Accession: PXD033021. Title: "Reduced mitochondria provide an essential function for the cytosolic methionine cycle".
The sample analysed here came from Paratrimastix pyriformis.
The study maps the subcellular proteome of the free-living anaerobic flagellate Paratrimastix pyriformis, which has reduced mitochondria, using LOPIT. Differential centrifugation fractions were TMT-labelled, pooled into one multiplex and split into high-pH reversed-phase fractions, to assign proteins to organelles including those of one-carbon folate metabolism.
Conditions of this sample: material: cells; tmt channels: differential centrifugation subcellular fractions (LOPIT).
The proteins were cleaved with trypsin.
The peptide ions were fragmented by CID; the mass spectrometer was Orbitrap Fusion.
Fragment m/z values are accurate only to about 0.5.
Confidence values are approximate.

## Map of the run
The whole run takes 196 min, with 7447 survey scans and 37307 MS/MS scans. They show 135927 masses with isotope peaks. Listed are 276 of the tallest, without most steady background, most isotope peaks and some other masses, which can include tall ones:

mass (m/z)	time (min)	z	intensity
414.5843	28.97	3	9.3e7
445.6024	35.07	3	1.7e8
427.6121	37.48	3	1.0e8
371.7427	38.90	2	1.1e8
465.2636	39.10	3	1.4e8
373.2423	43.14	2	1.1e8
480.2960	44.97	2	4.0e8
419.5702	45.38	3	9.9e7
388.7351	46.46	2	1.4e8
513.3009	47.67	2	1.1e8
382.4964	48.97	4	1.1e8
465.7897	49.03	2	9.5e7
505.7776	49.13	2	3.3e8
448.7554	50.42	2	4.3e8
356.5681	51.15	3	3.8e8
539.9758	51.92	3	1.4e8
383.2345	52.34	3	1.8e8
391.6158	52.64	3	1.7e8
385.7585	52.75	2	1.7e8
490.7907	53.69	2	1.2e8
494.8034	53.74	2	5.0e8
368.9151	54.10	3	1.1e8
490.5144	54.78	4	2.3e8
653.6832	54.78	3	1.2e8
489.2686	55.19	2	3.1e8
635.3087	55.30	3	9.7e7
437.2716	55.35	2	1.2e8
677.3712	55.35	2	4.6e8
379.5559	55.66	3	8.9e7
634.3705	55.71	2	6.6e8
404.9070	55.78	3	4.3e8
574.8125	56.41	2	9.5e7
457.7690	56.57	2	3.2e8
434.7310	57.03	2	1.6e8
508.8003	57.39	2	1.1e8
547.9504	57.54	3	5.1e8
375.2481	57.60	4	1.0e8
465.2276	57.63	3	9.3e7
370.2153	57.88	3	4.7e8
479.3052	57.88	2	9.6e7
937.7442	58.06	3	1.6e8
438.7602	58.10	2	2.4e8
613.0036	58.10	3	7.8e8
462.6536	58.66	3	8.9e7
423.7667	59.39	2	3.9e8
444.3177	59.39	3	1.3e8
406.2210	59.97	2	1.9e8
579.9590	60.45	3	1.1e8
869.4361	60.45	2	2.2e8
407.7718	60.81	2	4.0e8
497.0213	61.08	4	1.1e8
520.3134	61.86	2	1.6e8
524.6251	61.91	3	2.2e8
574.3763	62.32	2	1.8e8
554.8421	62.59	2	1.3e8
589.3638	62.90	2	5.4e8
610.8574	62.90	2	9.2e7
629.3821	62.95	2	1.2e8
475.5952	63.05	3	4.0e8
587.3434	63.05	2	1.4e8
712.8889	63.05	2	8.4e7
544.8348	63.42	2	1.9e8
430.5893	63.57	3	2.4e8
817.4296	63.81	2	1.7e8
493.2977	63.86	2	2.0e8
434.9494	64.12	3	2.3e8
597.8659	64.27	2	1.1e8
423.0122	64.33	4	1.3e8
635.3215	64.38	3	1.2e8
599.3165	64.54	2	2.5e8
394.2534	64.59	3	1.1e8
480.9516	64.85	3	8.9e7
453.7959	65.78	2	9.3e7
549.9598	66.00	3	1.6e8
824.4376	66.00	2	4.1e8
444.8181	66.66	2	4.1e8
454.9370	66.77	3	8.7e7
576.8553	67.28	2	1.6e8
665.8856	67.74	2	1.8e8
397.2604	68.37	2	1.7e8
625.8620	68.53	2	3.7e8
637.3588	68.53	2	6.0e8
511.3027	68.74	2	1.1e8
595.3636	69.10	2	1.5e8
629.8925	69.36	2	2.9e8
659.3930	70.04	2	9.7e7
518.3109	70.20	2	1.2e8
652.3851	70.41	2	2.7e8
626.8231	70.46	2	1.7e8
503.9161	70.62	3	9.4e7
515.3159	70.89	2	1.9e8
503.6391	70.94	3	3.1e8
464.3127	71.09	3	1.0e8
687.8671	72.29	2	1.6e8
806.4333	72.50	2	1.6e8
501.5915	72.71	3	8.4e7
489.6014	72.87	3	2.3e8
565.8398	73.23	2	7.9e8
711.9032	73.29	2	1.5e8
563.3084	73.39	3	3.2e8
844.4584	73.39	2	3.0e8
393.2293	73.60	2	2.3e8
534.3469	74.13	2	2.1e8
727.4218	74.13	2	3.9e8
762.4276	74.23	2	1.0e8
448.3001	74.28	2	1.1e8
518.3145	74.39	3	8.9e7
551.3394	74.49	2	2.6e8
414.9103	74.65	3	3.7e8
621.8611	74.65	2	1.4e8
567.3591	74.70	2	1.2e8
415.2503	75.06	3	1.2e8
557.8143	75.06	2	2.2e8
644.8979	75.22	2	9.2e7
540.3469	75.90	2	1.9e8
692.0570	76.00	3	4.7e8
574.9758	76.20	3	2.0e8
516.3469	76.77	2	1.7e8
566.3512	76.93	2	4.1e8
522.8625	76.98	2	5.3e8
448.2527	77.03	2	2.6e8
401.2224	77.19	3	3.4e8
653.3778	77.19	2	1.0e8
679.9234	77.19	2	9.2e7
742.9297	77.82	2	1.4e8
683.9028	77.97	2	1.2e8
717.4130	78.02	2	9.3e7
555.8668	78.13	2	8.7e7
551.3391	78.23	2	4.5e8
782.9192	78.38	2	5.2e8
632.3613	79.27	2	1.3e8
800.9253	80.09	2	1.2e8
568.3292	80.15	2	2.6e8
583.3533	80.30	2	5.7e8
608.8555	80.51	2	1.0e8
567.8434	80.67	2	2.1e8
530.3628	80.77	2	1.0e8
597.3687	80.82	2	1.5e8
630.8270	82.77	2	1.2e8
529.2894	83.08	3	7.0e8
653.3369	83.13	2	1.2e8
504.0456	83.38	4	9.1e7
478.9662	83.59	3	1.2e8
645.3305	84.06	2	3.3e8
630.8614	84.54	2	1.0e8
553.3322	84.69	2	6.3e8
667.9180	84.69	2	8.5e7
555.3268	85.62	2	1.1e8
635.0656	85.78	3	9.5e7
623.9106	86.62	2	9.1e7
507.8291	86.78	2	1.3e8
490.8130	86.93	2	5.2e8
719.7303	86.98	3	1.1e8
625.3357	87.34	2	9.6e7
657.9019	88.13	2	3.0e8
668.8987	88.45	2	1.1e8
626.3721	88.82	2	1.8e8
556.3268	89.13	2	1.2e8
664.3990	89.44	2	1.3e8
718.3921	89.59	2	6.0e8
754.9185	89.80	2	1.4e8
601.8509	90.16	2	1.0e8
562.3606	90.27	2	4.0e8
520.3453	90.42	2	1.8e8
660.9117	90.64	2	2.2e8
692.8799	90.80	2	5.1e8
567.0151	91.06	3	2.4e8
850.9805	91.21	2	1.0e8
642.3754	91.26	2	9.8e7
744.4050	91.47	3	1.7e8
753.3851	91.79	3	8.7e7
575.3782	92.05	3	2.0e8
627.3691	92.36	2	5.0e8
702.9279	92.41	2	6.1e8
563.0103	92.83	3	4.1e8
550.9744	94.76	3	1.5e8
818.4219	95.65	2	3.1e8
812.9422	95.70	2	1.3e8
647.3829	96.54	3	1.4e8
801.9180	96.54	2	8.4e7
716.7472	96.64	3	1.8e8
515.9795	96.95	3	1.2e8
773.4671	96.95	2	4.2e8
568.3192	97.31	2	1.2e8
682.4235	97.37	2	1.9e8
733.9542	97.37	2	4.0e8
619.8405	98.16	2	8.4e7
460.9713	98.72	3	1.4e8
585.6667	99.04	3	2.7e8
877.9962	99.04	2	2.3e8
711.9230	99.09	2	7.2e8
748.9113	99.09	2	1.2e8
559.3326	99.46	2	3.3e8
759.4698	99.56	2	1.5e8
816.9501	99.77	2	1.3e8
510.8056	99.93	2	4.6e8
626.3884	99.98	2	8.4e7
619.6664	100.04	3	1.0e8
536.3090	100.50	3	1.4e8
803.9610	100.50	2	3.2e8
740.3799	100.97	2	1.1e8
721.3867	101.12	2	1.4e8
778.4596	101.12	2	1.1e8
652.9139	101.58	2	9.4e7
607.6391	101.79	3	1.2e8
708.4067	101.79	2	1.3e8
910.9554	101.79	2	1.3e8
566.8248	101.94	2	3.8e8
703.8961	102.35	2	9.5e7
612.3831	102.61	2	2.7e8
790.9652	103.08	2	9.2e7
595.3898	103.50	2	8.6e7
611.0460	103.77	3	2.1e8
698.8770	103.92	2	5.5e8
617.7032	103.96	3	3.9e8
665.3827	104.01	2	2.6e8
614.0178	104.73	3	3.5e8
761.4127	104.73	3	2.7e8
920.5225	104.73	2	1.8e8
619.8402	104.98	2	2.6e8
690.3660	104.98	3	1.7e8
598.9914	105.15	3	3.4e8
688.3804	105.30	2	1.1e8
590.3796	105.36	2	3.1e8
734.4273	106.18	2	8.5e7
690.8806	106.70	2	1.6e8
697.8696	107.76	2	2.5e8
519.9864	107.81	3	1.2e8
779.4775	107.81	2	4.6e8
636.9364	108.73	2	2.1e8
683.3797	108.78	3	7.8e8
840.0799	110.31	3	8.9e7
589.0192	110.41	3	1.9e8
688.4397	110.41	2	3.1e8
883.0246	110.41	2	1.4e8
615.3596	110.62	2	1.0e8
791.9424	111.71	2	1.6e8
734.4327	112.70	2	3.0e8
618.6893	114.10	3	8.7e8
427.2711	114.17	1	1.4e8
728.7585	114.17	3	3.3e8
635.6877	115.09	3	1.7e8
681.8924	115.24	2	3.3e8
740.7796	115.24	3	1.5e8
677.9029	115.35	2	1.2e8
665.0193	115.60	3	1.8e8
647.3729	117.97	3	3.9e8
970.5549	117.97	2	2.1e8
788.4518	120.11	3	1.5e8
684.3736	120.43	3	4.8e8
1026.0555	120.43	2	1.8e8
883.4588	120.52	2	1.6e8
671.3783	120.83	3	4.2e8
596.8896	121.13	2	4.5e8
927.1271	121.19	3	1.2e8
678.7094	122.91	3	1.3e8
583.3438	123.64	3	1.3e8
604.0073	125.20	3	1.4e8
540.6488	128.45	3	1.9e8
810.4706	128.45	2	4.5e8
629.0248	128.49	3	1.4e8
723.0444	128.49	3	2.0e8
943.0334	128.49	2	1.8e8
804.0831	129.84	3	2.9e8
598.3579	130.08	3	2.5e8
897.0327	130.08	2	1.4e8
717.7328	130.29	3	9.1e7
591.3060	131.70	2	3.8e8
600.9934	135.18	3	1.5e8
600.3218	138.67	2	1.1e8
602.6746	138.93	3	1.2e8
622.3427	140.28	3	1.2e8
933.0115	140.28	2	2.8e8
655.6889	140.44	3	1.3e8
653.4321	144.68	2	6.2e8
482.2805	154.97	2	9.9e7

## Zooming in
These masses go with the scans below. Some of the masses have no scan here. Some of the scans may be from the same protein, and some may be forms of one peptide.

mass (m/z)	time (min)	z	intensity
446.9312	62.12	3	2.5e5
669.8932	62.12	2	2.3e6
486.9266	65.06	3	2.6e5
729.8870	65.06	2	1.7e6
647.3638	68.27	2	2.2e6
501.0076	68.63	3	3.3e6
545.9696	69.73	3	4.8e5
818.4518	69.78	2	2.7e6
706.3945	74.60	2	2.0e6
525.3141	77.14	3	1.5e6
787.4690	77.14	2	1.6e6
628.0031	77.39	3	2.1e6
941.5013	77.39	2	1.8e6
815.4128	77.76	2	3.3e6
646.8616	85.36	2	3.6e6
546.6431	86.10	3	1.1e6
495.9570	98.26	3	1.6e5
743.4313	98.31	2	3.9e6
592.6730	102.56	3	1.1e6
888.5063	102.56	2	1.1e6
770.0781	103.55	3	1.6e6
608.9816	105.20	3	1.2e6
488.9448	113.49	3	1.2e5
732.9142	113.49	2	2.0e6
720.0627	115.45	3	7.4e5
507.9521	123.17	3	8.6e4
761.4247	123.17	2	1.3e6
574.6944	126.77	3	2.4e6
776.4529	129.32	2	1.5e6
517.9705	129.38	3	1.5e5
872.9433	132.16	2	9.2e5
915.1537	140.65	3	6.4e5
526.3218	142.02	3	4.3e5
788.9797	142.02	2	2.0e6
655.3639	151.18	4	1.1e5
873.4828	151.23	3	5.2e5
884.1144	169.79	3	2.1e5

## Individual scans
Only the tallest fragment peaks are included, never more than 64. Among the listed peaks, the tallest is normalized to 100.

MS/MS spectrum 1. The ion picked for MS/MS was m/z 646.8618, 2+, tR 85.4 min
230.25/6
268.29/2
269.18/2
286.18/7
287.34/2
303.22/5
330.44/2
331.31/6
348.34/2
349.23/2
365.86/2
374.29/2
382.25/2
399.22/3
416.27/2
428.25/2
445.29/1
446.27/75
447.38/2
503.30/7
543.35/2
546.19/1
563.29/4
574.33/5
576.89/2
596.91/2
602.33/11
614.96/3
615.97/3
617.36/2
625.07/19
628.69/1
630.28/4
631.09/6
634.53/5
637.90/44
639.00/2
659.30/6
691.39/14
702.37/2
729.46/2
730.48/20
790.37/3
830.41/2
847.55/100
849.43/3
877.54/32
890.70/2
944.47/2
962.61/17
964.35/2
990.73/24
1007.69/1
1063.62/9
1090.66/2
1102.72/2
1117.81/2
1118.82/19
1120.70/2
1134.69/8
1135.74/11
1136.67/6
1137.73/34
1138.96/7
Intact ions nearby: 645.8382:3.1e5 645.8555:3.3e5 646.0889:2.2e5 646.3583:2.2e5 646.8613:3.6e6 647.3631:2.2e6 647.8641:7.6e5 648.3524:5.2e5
Peak identities: 416.27 y3 | 563.29 y4 | 634.53 y5 | 691.39 y6 | 847.55 y8 | 962.61 y9 | 331.31 b1 | 446.27 b2 | 503.30 b3 | 602.33 b4 | 659.30 b5 | 730.48 b6 | 877.54 b7 | 990.73 b8 | 1118.82 b9 | 286.18 y2-NH3 | 399.22 y3-NH3 | 944.47 y9-H2O | 428.25 b2-H2O | 574.33 a4 | 1090.66 a9 | 637.90 precursor-H2O++ | 447.38 b2 isotope
Candidate: [TMT6plex]-TDGVGAFIQR - almost certain, 99%

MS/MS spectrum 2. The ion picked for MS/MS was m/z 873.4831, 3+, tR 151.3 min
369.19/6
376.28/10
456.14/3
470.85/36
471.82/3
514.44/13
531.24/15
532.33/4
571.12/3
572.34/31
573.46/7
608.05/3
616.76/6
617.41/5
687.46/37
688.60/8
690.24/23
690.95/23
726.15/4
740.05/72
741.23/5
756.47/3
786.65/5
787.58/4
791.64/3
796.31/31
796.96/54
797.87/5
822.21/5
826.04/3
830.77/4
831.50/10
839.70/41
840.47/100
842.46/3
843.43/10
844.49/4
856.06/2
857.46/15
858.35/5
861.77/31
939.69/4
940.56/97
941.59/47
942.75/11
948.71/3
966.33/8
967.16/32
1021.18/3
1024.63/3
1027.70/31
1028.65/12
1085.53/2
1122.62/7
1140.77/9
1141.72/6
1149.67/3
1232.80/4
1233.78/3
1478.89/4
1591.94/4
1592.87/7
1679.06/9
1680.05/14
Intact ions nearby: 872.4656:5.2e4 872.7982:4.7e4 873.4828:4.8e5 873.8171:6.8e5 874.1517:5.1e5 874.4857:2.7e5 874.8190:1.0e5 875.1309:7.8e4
Peak identities: 376.28 y1 | 572.34 y3 | 687.46 y4 | 786.65 y5 | 843.43 y6 | 940.56 y7 | 470.85 y7++ | 1027.70 y8 | 514.44 y8++ | 1140.77 y9 | 571.12 y9++ | 531.24 b3 | 756.47 b5 | 857.46 b6 | 1085.53 b8 | 1232.80 b9 | 690.24 b10++ | 1478.89 b11 | 740.05 b11++ | 1591.94 b12 | 796.31 b12++ | 1679.06 b13 | 839.70 b13++ | 966.33 b16++ | 532.33 b3 isotope | 573.46 y3 isotope | 688.60 y4 isotope | 844.49 y6 isotope | 858.35 b6 isotope | 941.59 y7 isotope | 1028.65 y8 isotope | 1141.72 y9 isotope | 1233.78 b9 isotope
Candidate: [TMT6plex]-ETAPQTPMFFVLSPGVDPVK[TMT6plex] - almost certain, 99%

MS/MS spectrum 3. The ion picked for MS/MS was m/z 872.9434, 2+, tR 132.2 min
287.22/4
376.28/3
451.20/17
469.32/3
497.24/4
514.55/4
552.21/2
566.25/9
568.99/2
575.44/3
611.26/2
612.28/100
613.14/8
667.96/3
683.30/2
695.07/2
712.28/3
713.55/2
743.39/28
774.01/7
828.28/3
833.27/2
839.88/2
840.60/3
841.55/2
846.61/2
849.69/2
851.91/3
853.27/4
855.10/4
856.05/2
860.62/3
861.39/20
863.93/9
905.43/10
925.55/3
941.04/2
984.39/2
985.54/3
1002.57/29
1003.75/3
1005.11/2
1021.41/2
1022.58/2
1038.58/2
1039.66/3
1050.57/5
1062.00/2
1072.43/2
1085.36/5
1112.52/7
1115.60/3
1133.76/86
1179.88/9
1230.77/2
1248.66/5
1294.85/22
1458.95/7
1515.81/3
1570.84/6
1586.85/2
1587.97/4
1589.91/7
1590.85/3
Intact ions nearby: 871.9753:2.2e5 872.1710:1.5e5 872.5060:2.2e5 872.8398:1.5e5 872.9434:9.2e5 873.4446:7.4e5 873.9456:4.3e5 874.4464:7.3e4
Peak identities: 451.20 y3 | 566.25 y4 | 905.43 y7 | 1002.57 y8 | 1133.76 y9 | 1248.66 y10 | 497.24 b3 | 612.28 b4 | 743.39 b5 | 840.60 b6 | 1050.57 b8 | 1179.88 b9 | 1294.85 b10 | 1570.84 b12 | 985.54 y8-NH3 | 1115.60 y9-H2O | 469.32 a3 | 1022.58 a8 | 863.93 precursor-H2O++ | 613.14 b4 isotope | 1003.75 y8 isotope
Candidate: [TMT6plex]-GPLDMPPLEDFER - almost certain, 99%

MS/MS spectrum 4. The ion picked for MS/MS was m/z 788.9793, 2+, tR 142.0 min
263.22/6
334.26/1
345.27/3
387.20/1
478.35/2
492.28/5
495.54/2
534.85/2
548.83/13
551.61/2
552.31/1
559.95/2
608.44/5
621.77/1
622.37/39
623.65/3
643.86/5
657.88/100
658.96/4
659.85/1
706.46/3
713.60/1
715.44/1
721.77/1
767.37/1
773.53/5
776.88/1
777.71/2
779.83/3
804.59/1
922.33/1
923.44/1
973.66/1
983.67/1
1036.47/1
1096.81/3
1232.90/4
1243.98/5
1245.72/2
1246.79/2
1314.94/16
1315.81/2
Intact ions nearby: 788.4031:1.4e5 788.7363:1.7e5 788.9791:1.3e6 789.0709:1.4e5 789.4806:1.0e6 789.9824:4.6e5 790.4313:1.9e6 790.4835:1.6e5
Peak identities: 263.22 y2 | 334.26 y3 | 1232.90 y9 | 345.27 b1 | 773.53 b3 | 983.67 b5 | 1096.81 b6 | 548.83 b6++ | 1243.98 b7 | 622.37 b7++ | 1314.94 b8 | 657.88 b8++ | 1315.81 b8 isotope
Candidate: [TMT6plex]-DAK[TMT6plex]PLLFAPF - almost certain, 99%

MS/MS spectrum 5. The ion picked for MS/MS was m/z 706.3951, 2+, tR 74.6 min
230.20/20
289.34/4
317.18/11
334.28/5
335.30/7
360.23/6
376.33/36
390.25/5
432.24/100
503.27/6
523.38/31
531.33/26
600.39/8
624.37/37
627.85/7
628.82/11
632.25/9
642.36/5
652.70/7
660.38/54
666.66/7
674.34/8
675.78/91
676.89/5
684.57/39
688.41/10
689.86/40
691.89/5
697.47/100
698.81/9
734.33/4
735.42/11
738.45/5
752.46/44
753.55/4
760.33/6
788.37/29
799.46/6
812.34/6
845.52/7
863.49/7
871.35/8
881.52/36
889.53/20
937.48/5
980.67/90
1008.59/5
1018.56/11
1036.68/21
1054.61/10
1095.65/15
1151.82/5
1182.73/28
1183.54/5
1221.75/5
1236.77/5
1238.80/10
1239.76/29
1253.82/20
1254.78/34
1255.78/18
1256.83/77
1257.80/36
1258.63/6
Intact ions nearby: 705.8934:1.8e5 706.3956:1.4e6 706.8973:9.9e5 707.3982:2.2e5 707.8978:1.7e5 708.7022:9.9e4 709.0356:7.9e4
Peak identities: 376.33 y1 | 523.38 y2 | 624.37 y3 | 752.46 y4 | 881.52 y5 | 980.67 y6 | 1095.65 y7 | 317.18 b1 | 432.24 b2 | 531.33 b3 | 660.38 b4 | 788.37 b5 | 889.53 b6 | 1036.68 b7 | 735.42 y4-NH3 | 863.49 y5-H2O | 642.36 b4-H2O | 1018.56 b7-H2O | 289.34 a1 | 503.27 a3 | 1008.59 a7 | 697.47 precursor-H2O++ | 753.55 y4 isotope
Candidate: [TMT6plex]-SDVEQTFK[TMT6plex] - almost certain, 99%

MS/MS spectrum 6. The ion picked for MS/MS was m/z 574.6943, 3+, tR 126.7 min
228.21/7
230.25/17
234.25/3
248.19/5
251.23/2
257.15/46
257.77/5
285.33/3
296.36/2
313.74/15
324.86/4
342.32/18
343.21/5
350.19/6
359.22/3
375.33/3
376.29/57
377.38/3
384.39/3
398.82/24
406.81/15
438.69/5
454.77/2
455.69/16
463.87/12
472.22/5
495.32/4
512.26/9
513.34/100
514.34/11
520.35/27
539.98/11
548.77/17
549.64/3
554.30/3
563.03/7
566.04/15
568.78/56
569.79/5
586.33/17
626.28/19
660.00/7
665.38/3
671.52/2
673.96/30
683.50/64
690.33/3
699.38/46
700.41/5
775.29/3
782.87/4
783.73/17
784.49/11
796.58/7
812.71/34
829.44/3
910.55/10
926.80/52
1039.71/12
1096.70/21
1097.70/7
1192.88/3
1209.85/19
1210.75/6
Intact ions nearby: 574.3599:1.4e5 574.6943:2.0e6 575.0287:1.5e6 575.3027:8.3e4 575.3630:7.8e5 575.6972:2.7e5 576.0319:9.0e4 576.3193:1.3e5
Peak identities: 376.29 y1 | 513.34 y2 | 257.15 y2++ | 313.74 y3++ | 683.50 y4 | 796.58 y5 | 398.82 y5++ | 910.55 y6 | 455.69 y6++ | 512.26 y7++ | 472.22 b2 | 586.33 b3 | 699.38 b4 | 812.71 b5 | 406.81 b5++ | 463.87 b6++ | 1039.71 b7 | 520.35 b7++ | 1096.70 b8 | 548.77 b8++ | 1209.85 b9 | 673.96 b10++ | 495.32 y2-H2O | 539.98 b8-H2O++ | 671.52 a4 | 342.32 y4++ or y7+++ | 626.28 y9++ or y3 | 377.38 y1 isotope | 514.34 y2 isotope | 700.41 b4 isotope | 1097.70 b8 isotope | 1210.75 b9 isotope
Candidate: [TMT6plex]-LENLLNLGLHK[TMT6plex] - almost certain, 99%

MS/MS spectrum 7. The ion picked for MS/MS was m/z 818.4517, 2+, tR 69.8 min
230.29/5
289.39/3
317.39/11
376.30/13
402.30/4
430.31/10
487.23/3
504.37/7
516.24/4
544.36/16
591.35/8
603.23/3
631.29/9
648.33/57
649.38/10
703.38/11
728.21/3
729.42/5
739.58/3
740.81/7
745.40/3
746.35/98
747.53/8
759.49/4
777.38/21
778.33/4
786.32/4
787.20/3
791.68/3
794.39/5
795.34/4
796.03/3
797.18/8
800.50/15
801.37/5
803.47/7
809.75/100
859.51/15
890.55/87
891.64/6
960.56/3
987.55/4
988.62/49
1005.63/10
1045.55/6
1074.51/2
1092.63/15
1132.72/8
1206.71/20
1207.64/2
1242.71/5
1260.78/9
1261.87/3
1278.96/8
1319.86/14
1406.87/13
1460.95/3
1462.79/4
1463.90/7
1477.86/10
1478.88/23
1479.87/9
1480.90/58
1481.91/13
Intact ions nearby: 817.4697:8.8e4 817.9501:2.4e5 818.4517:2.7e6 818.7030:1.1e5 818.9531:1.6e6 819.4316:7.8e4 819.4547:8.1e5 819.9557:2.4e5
Peak identities: 376.30 y1 | 504.37 y2 | 591.35 y3 | 648.33 y4 | 777.38 y5 | 890.55 y6 | 1005.63 y7 | 1092.63 y8 | 1206.71 y9 | 1319.86 y10 | 317.39 b1 | 430.31 b2 | 544.36 b3 | 631.29 b4 | 746.35 b5 | 859.51 b6 | 988.62 b7 | 1045.55 b8 | 1132.72 b9 | 1260.78 b10 | 487.23 y2-NH3 | 759.49 y5-H2O | 987.55 y7-H2O | 1074.51 y8-H2O | 729.42 b5-NH3 | 1242.71 b10-H2O | 289.39 a1 | 402.30 a2 | 516.24 a3 | 960.56 a7 | 809.75 precursor-H2O++ | 649.38 y4 isotope | 747.53 b5 isotope | 778.33 y5 isotope | 891.64 y6 isotope | 1207.64 y9 isotope | 1261.87 b10 isotope
Candidate: [TMT6plex]-SLNSDIEGSQK[TMT6plex] - almost certain, 99%

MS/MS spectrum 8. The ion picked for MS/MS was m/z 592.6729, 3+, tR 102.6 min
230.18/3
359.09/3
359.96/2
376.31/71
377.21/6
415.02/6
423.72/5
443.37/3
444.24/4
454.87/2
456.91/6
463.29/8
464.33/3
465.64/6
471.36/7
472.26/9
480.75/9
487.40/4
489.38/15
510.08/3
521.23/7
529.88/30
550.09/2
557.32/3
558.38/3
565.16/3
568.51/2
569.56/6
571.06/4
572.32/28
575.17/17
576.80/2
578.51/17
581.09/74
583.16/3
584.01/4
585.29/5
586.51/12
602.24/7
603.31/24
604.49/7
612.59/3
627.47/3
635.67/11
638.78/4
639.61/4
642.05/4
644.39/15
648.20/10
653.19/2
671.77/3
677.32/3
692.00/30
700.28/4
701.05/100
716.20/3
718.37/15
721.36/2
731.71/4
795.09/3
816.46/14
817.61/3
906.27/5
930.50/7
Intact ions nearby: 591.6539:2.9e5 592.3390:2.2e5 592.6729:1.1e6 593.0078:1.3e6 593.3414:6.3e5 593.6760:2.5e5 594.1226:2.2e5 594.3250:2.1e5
Peak identities: 376.31 y1 | 489.38 y2 | 718.37 y4 | 423.72 y5++ | 480.75 y6++ | 572.32 b3 | 816.46 b5 | 930.50 b6 | 529.88 b7++ | 701.05 b10++ | 578.51 b8-H2O++ | 692.00 b10-H2O++ | 443.37 a2 | 603.31 y3 or y8++ | 644.39 b9++ or y9-H2O++ | 377.21 y1 isotope | 817.61 b5 isotope
Candidate: [TMT6plex]-LQTPFNQDNLK[TMT6plex] - almost certain, 99%

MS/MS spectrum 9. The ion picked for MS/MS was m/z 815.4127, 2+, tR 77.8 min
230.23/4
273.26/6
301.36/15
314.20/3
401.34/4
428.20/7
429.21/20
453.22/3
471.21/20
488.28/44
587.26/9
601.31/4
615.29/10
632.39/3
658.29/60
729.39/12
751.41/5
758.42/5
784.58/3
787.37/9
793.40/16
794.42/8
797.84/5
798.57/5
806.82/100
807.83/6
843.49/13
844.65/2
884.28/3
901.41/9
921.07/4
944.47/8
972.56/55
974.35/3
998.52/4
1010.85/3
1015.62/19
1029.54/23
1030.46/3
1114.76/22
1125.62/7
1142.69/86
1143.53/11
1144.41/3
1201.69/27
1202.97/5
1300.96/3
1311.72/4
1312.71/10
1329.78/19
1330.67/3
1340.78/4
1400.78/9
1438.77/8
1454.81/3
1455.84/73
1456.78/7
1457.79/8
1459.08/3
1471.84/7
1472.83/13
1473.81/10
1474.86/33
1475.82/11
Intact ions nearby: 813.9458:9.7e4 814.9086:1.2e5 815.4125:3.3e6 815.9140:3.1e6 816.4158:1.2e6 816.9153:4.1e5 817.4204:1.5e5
Peak identities: 488.28 y4 | 658.29 y6 | 787.37 y7 | 901.41 y8 | 1015.62 y9 | 1201.69 y10 | 1329.78 y11 | 301.36 b1 | 429.21 b2 | 615.29 b3 | 729.39 b4 | 843.49 b5 | 972.56 b6 | 1029.54 b7 | 1142.69 b8 | 1340.78 b10 | 1455.84 b11 | 471.21 y4-NH3 | 998.52 y9-NH3 | 1311.72 y11-H2O | 1125.62 b8-NH3 | 1438.77 b11-NH3 | 401.34 a2 | 587.26 a3 | 944.47 a6 | 1312.71 y11-NH3 or a10 | 806.82 precursor-H2O++ | 844.65 b5 isotope | 1030.46 b7 isotope | 1143.53 b8 isotope | 1330.67 y11 isotope | 1456.78 b11 isotope
Candidate: [TMT6plex]-AQWNNEGLPTDR - almost certain, 99%

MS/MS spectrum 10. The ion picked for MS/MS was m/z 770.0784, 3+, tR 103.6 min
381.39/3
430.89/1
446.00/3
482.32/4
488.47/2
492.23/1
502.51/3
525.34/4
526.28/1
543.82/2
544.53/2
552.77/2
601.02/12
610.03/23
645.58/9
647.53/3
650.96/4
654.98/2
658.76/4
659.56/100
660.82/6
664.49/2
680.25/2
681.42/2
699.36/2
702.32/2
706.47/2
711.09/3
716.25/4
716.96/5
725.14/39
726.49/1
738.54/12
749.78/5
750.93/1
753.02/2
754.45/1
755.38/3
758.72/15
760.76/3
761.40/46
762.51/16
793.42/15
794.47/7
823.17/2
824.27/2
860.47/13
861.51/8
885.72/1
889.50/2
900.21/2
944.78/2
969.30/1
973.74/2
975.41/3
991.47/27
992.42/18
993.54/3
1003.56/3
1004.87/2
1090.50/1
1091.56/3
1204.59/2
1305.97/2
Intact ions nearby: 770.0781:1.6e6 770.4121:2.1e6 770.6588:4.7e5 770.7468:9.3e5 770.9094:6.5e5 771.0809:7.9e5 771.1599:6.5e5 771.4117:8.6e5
Peak identities: 761.40 y7 | 381.39 y7++ | 860.47 y8 | 991.47 y9 | 1204.59 y11 | 758.72 y14++ | 482.32 b2 | 680.25 b4 | 793.42 b5 | 446.00 b6++ | 1003.56 b7 | 502.51 b7++ | 552.77 b8++ | 610.03 b9++ | 659.56 b10++ | 725.14 b11++ | 823.17 b13++ | 601.02 b9-H2O++ | 762.51 y7 isotope | 794.47 b5 isotope | 861.51 y8 isotope | 992.42 y9 isotope
Candidate: [TMT6plex]-HDPTLPITNVMVPTAESTR - almost certain, 99%

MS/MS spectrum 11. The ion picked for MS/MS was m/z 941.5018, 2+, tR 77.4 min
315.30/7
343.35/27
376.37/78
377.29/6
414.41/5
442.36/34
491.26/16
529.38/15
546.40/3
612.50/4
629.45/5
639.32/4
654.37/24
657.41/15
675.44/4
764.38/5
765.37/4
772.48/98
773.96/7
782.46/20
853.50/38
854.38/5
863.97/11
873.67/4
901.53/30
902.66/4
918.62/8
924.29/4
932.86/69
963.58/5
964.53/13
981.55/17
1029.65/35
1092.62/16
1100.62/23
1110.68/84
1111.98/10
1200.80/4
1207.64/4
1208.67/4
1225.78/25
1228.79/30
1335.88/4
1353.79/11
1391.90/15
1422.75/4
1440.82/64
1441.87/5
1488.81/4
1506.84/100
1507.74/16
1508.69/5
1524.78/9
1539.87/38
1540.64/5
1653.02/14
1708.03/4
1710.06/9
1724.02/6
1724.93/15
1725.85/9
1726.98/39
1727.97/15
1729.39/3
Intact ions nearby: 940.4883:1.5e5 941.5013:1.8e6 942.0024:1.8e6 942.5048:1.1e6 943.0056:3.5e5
Peak identities: 376.37 y1 | 654.37 y3 | 782.46 y4 | 853.50 y5 | 981.55 y6 | 1110.68 y7 | 1225.78 y8 | 1353.79 y9 | 1440.82 y10 | 1539.87 y11 | 343.35 b1 | 442.36 b2 | 529.38 b3 | 657.41 b4 | 772.48 b5 | 901.53 b6 | 1029.65 b7 | 1100.62 b8 | 1228.79 b9 | 1391.90 b10 | 1506.84 b11 | 764.38 y4-H2O | 963.58 y6-H2O | 964.53 y6-NH3 | 1092.62 y7-H2O | 1207.64 y8-H2O | 1422.75 y10-H2O | 639.32 b4-H2O | 1488.81 b11-H2O | 315.30 a1 | 414.41 a2 | 629.45 a4 | 491.26 y2 or y6++ | 932.86 precursor-H2O++ | 377.29 y1 isotope | 854.38 y5 isotope | 902.66 b6 isotope | 1441.87 y10 isotope | 1507.74 b11 isotope
Candidate: [TMT6plex]-LVSQDEQAQYDK[TMT6plex] - almost certain, 99%

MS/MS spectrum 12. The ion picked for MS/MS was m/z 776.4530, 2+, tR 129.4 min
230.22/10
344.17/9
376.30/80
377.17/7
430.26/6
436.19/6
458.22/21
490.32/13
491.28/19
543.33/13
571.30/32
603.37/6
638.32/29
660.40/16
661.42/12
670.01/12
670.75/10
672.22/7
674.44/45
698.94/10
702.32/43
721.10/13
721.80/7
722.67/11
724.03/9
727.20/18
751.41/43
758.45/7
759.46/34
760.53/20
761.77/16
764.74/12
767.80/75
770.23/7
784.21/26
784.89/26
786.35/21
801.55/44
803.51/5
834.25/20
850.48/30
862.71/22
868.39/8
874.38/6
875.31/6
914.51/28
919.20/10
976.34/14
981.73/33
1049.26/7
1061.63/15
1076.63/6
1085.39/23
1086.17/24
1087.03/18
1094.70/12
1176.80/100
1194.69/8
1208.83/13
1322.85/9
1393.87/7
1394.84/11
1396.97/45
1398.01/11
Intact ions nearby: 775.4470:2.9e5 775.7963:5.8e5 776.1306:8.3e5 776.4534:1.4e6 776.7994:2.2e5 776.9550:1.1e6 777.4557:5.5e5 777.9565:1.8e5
Peak identities: 376.30 y1 | 491.28 y2 | 638.32 y3 | 751.41 y4 | 850.48 y5 | 981.73 y6 | 1094.70 y7 | 344.17 b1 | 458.22 b2 | 571.30 b3 | 702.32 b4 | 801.55 b5 | 914.51 b6 | 1061.63 b7 | 1176.80 b8 | 1076.63 y7-H2O | 430.26 a2 | 543.33 a3 | 767.80 precursor-H2O++ | 377.17 y1 isotope
Candidate: [TMT6plex]-NNLMVLFDK[TMT6plex] - almost certain, 99%

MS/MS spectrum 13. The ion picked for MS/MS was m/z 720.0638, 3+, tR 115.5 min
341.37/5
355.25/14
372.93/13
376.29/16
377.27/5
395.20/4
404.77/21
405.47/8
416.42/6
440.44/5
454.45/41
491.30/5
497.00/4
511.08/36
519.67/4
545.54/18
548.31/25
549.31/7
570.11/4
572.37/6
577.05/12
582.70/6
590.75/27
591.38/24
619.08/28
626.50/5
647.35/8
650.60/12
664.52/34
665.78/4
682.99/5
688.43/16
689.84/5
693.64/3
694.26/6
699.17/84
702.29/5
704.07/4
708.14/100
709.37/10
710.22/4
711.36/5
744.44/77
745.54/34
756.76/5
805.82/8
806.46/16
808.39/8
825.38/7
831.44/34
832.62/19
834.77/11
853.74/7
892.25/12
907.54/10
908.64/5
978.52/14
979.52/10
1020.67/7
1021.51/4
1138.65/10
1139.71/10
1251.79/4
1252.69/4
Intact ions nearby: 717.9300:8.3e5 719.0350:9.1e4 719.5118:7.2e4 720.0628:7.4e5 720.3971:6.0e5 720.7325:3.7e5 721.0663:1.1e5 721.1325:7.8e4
Peak identities: 376.29 y1 | 491.30 y2 | 548.31 y3 | 647.35 y4 | 744.44 y5 | 372.93 y5++ | 831.44 y6 | 416.42 y6++ | 978.52 y7 | 1138.65 y8 | 1251.79 y9 | 626.50 y9++ | 572.37 b3 | 355.25 b4++ | 808.39 b5 | 404.77 b5++ | 907.54 b6 | 454.45 b6++ | 1020.67 b7 | 511.08 b7++ | 590.75 b8++ | 664.52 b9++ | 708.14 b10++ | 805.82 b12++ | 834.77 b13++ | 892.25 b14++ | 377.27 y1 isotope | 549.31 y3 isotope | 745.54 y5 isotope | 832.62 y6 isotope | 908.64 b6 isotope | 979.52 y7 isotope | 1021.51 b7 isotope
Candidate: [TMT6plex]-DNLHVVLC[Carbamidomethyl]FSPVGDK[TMT6plex] - almost certain, 99%

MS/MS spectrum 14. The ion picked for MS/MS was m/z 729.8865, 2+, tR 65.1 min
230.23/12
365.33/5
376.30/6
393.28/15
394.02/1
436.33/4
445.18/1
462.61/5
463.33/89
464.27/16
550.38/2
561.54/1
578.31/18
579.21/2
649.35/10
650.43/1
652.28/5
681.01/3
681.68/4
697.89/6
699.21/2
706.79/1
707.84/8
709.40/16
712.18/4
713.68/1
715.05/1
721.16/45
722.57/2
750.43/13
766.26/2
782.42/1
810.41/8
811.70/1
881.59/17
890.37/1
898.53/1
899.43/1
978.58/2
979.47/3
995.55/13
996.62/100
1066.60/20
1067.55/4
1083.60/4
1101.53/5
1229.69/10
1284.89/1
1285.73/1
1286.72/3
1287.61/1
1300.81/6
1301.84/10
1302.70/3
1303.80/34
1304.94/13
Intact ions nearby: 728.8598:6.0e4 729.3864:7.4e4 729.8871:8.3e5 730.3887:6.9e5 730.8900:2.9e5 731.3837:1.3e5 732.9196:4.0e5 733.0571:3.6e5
Peak identities: 376.30 y1 | 463.33 y2 | 649.35 y4 | 750.43 y5 | 995.55 y7 | 1066.60 y8 | 393.28 b1 | 464.27 b2 | 709.40 b4 | 810.41 b5 | 996.62 b7 | 1083.60 b8 | 979.47 b7-NH3 | 365.33 a1 | 436.33 a2 | 550.38 a3 | 578.31 y3 or b3 | 881.59 y6 or b6 | 721.16 precursor-H2O++ | 650.43 y4 isotope | 1067.55 y8 isotope
Candidate: [TMT6plex]-YANMTADSK[TMT6plex] - almost certain, 99%

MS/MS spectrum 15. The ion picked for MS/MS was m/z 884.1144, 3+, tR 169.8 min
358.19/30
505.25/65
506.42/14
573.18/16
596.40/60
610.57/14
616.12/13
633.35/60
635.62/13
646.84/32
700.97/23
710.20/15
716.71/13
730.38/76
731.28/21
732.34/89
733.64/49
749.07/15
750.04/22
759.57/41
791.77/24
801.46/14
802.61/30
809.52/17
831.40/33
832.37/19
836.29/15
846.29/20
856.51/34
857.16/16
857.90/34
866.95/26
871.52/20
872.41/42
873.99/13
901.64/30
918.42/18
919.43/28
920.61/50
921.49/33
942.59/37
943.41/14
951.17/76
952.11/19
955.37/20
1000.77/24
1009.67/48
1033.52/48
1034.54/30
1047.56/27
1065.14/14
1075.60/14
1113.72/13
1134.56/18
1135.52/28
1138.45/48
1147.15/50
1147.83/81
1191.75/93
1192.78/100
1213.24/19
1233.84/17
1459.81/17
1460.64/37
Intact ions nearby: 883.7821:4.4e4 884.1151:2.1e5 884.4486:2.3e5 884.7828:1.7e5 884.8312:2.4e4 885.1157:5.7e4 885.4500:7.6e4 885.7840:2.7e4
Peak identities: 358.19 y3 | 505.25 y4 | 633.35 y5 | 732.34 y6 | 831.40 y7 | 918.42 y8 | 1047.56 y9 | 1134.56 y10 | 1459.81 y13 | 730.38 y13++ | 809.52 y15++ | 920.61 b6 | 1033.52 b7 | 1191.75 b9 | 802.61 b13++ | 866.95 b14++ | 1009.67 b17++ | 1147.15 b19++ | 857.16 y16-H2O++ | 750.04 b12-H2O++ | 901.64 b15-H2O++ | 951.17 b16-H2O++ | 1000.77 b17-H2O++ | 506.42 y4 isotope | 832.37 y7 isotope | 921.49 b6 isotope | 1034.54 b7 isotope
Candidate: [TMT6plex]-FLSDVELGTPEVSESVVQFMAH - almost certain, 99%

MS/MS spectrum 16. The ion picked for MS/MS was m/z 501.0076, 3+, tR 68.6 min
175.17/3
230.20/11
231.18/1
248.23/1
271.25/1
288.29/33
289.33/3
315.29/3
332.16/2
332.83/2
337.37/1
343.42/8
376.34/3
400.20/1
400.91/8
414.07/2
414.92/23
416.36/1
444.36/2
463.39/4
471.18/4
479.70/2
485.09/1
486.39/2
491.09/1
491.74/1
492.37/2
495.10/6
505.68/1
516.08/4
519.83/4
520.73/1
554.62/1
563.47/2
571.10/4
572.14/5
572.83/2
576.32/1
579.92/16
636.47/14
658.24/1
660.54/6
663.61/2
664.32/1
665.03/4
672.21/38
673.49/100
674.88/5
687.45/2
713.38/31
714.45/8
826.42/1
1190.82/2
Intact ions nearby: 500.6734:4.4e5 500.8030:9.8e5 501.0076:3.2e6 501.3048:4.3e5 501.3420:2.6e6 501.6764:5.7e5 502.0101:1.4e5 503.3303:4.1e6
Peak identities: 376.34 y1 | 673.49 y4 | 516.08 y5++ | 579.92 y6++ | 343.42 b1 | 414.92 b3++ | 519.83 b5++ | 563.47 b6++ | 571.10 y6-H2O++ | 315.29 a1 | 495.10 precursor-H2O+++
Candidate: [TMT6plex]-IQK[TMT6plex]PLSK[TMT6plex] - almost certain, 99%

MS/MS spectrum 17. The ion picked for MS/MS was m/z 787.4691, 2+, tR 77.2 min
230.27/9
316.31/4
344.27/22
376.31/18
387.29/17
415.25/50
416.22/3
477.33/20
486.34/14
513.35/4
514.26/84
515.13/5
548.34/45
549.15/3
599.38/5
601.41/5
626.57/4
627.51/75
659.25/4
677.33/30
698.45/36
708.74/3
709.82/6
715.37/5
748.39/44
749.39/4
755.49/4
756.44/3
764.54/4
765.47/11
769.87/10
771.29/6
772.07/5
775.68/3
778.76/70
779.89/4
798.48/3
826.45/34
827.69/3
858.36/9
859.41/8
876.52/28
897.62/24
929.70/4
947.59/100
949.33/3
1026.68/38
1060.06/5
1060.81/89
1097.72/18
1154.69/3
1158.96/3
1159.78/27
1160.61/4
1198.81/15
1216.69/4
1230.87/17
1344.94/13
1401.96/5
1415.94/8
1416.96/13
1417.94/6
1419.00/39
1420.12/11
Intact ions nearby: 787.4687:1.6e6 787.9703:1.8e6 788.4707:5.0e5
Peak identities: 376.31 y1 | 477.33 y2 | 548.34 y3 | 677.33 y4 | 748.39 y5 | 876.52 y6 | 947.59 y7 | 1060.81 y8 | 1159.78 y9 | 1230.87 y10 | 344.27 b1 | 415.25 b2 | 514.26 b3 | 627.51 b4 | 698.45 b5 | 826.45 b6 | 897.62 b7 | 1026.68 b8 | 1097.72 b9 | 1198.81 b10 | 929.70 y7-H2O | 316.31 a1 | 387.29 a2 | 486.34 a3 | 599.38 a4 | 798.48 a6 | 778.76 precursor-H2O++ | 416.22 b2 isotope | 515.13 b3 isotope | 549.15 y3 isotope | 749.39 y5 isotope | 1160.61 y9 isotope
Candidate: [TMT6plex]-NAVIAQAEATK[TMT6plex] - almost certain, 99%

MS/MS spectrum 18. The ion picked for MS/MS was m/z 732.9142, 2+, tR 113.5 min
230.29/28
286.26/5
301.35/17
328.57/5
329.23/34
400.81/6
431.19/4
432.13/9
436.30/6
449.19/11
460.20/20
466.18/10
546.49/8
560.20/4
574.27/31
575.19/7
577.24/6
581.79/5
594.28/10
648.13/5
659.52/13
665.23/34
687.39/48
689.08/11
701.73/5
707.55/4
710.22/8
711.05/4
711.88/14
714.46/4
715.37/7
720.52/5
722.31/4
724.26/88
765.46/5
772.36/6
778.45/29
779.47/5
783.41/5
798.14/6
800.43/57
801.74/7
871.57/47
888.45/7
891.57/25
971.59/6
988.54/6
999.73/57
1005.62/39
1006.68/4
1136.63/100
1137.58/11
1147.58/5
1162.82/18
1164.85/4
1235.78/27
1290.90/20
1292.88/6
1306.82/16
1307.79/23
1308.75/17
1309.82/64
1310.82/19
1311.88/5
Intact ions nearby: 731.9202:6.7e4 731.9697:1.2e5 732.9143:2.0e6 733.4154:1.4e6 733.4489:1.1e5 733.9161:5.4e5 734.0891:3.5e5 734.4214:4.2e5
Peak identities: 466.18 y3 | 594.28 y4 | 665.23 y5 | 778.45 y6 | 891.57 y7 | 1005.62 y8 | 1136.63 y9 | 329.23 b1 | 460.20 b2 | 574.27 b3 | 687.39 b4 | 800.43 b5 | 871.57 b6 | 999.73 b7 | 1162.82 b8 | 1290.90 b9 | 286.26 y2-NH3 | 449.19 y3-NH3 | 577.24 y4-NH3 | 988.54 y8-NH3 | 783.41 b5-NH3 | 301.35 a1 | 432.13 a2 | 546.49 a3 | 659.52 a4 | 971.59 a7 | 724.26 precursor-H2O++ | 575.19 b3 isotope | 779.47 y6 isotope | 1006.68 y8 isotope | 1137.58 y9 isotope
Candidate: [TMT6plex]-VMNLLAQYQR - almost certain, 99%

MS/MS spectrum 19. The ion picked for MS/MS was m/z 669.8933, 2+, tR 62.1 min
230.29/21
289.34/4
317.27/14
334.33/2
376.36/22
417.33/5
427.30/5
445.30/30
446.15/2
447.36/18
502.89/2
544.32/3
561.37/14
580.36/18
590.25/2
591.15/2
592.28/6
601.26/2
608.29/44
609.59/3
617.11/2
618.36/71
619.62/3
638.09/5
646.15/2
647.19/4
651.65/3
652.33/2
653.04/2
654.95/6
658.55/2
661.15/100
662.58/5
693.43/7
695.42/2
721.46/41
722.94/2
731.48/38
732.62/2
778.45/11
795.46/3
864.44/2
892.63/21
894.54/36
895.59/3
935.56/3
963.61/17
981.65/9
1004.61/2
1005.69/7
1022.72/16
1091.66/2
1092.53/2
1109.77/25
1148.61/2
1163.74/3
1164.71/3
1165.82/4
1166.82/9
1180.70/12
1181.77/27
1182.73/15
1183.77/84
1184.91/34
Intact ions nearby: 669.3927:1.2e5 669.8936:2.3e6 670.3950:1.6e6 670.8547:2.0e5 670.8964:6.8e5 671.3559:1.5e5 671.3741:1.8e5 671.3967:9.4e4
Peak identities: 376.36 y1 | 447.36 y2 | 561.37 y3 | 618.36 y4 | 731.48 y5 | 894.54 y6 | 1022.72 y7 | 317.27 b1 | 445.30 b2 | 608.29 b3 | 721.46 b4 | 778.45 b5 | 892.63 b6 | 963.61 b7 | 544.32 y3-NH3 | 1005.69 y7-NH3 | 427.30 b2-H2O | 289.34 a1 | 417.33 a2 | 580.36 a3 | 693.43 a4 | 864.44 a6 | 935.56 a7 | 661.15 precursor-H2O++ | 446.15 b2 isotope | 732.62 y5 isotope | 895.59 y6 isotope
Candidate: [TMT6plex]-SQYLGNAK[TMT6plex] - almost certain, 99%

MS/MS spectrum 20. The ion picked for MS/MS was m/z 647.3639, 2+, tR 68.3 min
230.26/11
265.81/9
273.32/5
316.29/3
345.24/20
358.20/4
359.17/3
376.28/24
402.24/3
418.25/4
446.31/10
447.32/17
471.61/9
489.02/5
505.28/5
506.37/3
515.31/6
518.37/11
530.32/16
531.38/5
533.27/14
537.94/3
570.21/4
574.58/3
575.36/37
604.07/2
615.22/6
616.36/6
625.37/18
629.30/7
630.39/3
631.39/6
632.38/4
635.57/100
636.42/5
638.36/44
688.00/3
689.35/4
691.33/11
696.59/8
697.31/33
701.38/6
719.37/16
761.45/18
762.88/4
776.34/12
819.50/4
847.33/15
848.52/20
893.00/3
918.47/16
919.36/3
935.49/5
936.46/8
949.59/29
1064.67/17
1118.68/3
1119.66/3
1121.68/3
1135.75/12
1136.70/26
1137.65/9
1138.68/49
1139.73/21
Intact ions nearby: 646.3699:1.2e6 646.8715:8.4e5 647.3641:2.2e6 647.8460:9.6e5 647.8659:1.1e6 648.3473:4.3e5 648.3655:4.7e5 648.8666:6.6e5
Peak identities: 376.28 y1 | 447.32 y2 | 518.37 y3 | 575.36 y4 | 761.45 y5 | 848.52 y6 | 949.59 y7 | 345.24 b1 | 446.31 b2 | 533.27 b3 | 719.37 b4 | 776.34 b5 | 847.33 b6 | 918.47 b7 | 358.20 y1-H2O | 515.31 b3-H2O | 701.38 b4-H2O | 418.25 a2 | 505.28 a3 | 691.33 a4 | 819.50 a6 | 638.36 precursor-H2O++ | 919.36 b7 isotope
Candidate: [TMT6plex]-DTSWGAAK[TMT6plex] - almost certain, 99%

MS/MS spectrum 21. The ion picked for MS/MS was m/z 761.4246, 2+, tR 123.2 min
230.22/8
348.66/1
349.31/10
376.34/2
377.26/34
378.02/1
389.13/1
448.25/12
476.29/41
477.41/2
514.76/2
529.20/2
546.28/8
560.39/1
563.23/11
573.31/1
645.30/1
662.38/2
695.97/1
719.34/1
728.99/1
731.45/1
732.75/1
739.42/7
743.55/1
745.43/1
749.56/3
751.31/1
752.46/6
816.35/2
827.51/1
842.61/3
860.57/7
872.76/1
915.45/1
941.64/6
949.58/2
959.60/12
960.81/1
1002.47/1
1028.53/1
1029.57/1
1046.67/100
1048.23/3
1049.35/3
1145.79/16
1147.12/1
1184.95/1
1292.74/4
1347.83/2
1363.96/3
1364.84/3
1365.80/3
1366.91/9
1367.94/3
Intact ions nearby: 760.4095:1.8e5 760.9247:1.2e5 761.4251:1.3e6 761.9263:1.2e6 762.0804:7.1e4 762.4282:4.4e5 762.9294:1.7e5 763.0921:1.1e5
Peak identities: 563.23 y4 | 662.38 y5 | 949.58 y7 | 1046.67 y8 | 1145.79 y9 | 377.26 b1 | 476.29 b2 | 860.57 b5 | 959.60 b6 | 546.28 y4-NH3 | 842.61 b5-H2O | 941.64 b6-H2O | 349.31 a1 | 448.25 y3-H2O or a2 | 752.46 precursor-H2O++ | 477.41 b2 isotope
Candidate: [TMT6plex]-FVPWTVPQYR - almost certain, 99%

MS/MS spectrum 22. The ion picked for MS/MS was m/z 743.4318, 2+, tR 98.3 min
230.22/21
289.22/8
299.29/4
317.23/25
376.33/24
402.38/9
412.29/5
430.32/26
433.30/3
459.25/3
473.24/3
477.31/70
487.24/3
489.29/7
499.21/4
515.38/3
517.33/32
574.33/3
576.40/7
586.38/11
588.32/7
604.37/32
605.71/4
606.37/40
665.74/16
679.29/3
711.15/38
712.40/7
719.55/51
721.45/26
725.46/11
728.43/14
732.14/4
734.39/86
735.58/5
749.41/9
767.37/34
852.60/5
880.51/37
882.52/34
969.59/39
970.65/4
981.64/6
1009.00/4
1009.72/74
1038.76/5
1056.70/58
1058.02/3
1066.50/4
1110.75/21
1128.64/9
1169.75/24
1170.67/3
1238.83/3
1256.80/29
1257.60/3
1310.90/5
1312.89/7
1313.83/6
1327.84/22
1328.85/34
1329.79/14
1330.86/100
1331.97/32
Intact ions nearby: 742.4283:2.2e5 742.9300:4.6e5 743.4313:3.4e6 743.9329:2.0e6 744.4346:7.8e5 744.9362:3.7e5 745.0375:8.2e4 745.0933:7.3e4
Peak identities: 376.33 y1 | 477.31 y2 | 606.37 y3 | 719.55 y4 | 882.52 y5 | 969.59 y6 | 1056.70 y7 | 1169.75 y8 | 317.23 b1 | 430.32 b2 | 517.33 b3 | 604.37 b4 | 767.37 b5 | 880.51 b6 | 1009.72 b7 | 1110.75 b8 | 459.25 y2-H2O | 588.32 y3-H2O | 412.29 b2-H2O | 499.21 b3-H2O | 586.38 b4-H2O | 749.41 b5-H2O | 289.22 a1 | 402.38 a2 | 489.29 a3 | 852.60 a6 | 981.64 a7 | 734.39 precursor-H2O++ | 970.65 y6 isotope | 1170.67 y8 isotope
Candidate: [TMT6plex]-SLSSYLETK[TMT6plex] - almost certain, 99%

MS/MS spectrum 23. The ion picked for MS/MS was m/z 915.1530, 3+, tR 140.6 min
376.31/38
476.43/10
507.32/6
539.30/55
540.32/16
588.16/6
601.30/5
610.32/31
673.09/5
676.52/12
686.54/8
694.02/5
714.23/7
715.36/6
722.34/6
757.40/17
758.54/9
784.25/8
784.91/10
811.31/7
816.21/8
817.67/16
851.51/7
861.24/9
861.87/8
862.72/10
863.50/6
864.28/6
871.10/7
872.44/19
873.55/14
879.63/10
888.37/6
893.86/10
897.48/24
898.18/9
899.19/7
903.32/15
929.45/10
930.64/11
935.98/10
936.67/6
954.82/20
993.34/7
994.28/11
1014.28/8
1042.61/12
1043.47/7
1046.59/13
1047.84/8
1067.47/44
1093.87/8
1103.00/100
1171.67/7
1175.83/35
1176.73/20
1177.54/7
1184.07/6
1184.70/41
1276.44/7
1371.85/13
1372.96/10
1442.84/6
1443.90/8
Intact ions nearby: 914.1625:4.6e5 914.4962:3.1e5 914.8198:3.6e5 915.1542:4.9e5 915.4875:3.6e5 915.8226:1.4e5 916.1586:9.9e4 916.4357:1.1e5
Peak identities: 376.31 y1 | 539.30 y2 | 610.32 y3 | 757.40 y4 | 872.44 y5 | 1042.61 y7 | 1171.67 y8 | 784.91 y12++ | 476.43 b2 | 676.52 b4 | 1046.59 b8 | 1175.83 b9 | 1442.84 b12 | 879.63 b15++ | 935.98 b16++ | 1067.47 b18++ | 1103.00 b19++ | 686.54 y10++ or b11++ | 1371.85 b11 or y10 | 540.32 y2 isotope | 758.54 y4 isotope | 1043.47 y7 isotope | 1176.73 b9 isotope
Candidate: [TMT6plex]-FVSLGQGQEPVAEEGLDFAYK[TMT6plex] selected as M+1 - highly likely, 95%

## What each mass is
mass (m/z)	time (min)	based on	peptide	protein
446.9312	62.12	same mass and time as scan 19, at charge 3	[TMT6plex]-SQYLGNAK[TMT6plex]	Dynein heavy chain 17 (A0ABQ8UEL3)
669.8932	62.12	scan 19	[TMT6plex]-SQYLGNAK[TMT6plex]	Dynein heavy chain 17 (A0ABQ8UEL3)
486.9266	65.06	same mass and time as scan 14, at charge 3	[TMT6plex]-YANMTADSK[TMT6plex]	Dynein heavy chain 17 (A0ABQ8UEL3)
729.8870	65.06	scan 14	[TMT6plex]-YANMTADSK[TMT6plex]	Dynein heavy chain 17 (A0ABQ8UEL3)
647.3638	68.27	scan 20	[TMT6plex]-DTSWGAAK[TMT6plex]	Dynein heavy chain 17 (A0ABQ8UEL3)
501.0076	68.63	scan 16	[TMT6plex]-IQK[TMT6plex]PLSK[TMT6plex]	Dynein heavy chain 17 (A0ABQ8UEL3)
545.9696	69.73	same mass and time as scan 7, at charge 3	[TMT6plex]-SLNSDIEGSQK[TMT6plex]	Dynein heavy chain 17 (A0ABQ8UEL3)
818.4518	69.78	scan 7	[TMT6plex]-SLNSDIEGSQK[TMT6plex]	Dynein heavy chain 17 (A0ABQ8UEL3)
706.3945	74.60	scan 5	[TMT6plex]-SDVEQTFK[TMT6plex]	Dynein heavy chain 17 (A0ABQ8UEL3)
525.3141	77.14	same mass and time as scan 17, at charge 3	[TMT6plex]-NAVIAQAEATK[TMT6plex]	Dynein heavy chain 17 (A0ABQ8UEL3)
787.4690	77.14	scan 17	[TMT6plex]-NAVIAQAEATK[TMT6plex]	Dynein heavy chain 17 (A0ABQ8UEL3)
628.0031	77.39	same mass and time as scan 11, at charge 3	[TMT6plex]-LVSQDEQAQYDK[TMT6plex]	Dynein heavy chain 17 (A0ABQ8UEL3)
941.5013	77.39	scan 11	[TMT6plex]-LVSQDEQAQYDK[TMT6plex]	Dynein heavy chain 17 (A0ABQ8UEL3)
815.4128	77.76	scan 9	[TMT6plex]-AQWNNEGLPTDR	Dynein heavy chain 17 (A0ABQ8UEL3)
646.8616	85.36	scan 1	[TMT6plex]-TDGVGAFIQR	Dynein heavy chain 17 (A0ABQ8UEL3)
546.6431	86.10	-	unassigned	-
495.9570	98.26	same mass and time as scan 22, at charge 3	[TMT6plex]-SLSSYLETK[TMT6plex]	Dynein heavy chain 17 (A0ABQ8UEL3)
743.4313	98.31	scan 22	[TMT6plex]-SLSSYLETK[TMT6plex]	Dynein heavy chain 17 (A0ABQ8UEL3)
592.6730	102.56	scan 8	[TMT6plex]-LQTPFNQDNLK[TMT6plex]	Dynein heavy chain 17 (A0ABQ8UEL3)
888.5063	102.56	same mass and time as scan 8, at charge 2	[TMT6plex]-LQTPFNQDNLK[TMT6plex]	Dynein heavy chain 17 (A0ABQ8UEL3)
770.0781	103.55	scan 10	[TMT6plex]-HDPTLPITNVMVPTAESTR	Dynein heavy chain 17 (A0ABQ8UEL3)
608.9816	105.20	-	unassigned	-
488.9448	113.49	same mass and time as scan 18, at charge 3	[TMT6plex]-VMNLLAQYQR	Dynein heavy chain 17 (A0ABQ8UEL3)
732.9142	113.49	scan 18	[TMT6plex]-VMNLLAQYQR	Dynein heavy chain 17 (A0ABQ8UEL3)
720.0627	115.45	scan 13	[TMT6plex]-DNLHVVLC[Carbamidomethyl]FSPVGDK[TMT6plex]	Dynein heavy chain 17 (A0ABQ8UEL3)
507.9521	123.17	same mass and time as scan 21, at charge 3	[TMT6plex]-FVPWTVPQYR	Dynein heavy chain 17 (A0ABQ8UEL3)
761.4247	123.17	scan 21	[TMT6plex]-FVPWTVPQYR	Dynein heavy chain 17 (A0ABQ8UEL3)
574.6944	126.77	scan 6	[TMT6plex]-LENLLNLGLHK[TMT6plex]	Dynein heavy chain 17 (A0ABQ8UEL3)
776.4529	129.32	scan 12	[TMT6plex]-NNLMVLFDK[TMT6plex]	Dynein heavy chain 17 (A0ABQ8UEL3)
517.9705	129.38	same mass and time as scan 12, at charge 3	[TMT6plex]-NNLMVLFDK[TMT6plex]	Dynein heavy chain 17 (A0ABQ8UEL3)
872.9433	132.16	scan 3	[TMT6plex]-GPLDMPPLEDFER	Dynein heavy chain 17 (A0ABQ8UEL3)
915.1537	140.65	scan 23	[TMT6plex]-FVSLGQGQEPVAEEGLDFAYK[TMT6plex] selected as M+1	Dynein heavy chain 17 (A0ABQ8UEL3)
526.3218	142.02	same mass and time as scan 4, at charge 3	[TMT6plex]-DAK[TMT6plex]PLLFAPF	Dynein heavy chain 17 (A0ABQ8UEL3)
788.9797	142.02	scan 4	[TMT6plex]-DAK[TMT6plex]PLLFAPF	Dynein heavy chain 17 (A0ABQ8UEL3)
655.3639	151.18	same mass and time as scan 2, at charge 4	[TMT6plex]-ETAPQTPMFFVLSPGVDPVK[TMT6plex]	Dynein heavy chain 17 (A0ABQ8UEL3)
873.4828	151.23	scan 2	[TMT6plex]-ETAPQTPMFFVLSPGVDPVK[TMT6plex]	Dynein heavy chain 17 (A0ABQ8UEL3)
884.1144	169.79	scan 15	[TMT6plex]-FLSDVELGTPEVSESVVQFMAH	Dynein heavy chain 17 (A0ABQ8UEL3)

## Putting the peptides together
- Scans 1, 2, 3, 4, 5, 6, 7, 8, 9, 10, 11, 12, 13, 14, 15, 16, 17, 18, 19, 20, 21, 22 and 23: 23 peptides of Dynein heavy chain 17 (PAPYR_7802, A0ABQ8UEL3). These scans cover residues 356-363, 648-657, 792-801, 1041-1048, 1120-1132, 1204-1214, 1566-1576, 1782-1790, 1893-1899, 2524-2532, 2639-2667, 2904-2915, 2934-2943, 3153-3161, 3174-3188, 3223-3244, 3432-3439, 3559-3569, 3660-3671, 4085-4095, 4165-4184 and 4204-4224 of its 4837 residues.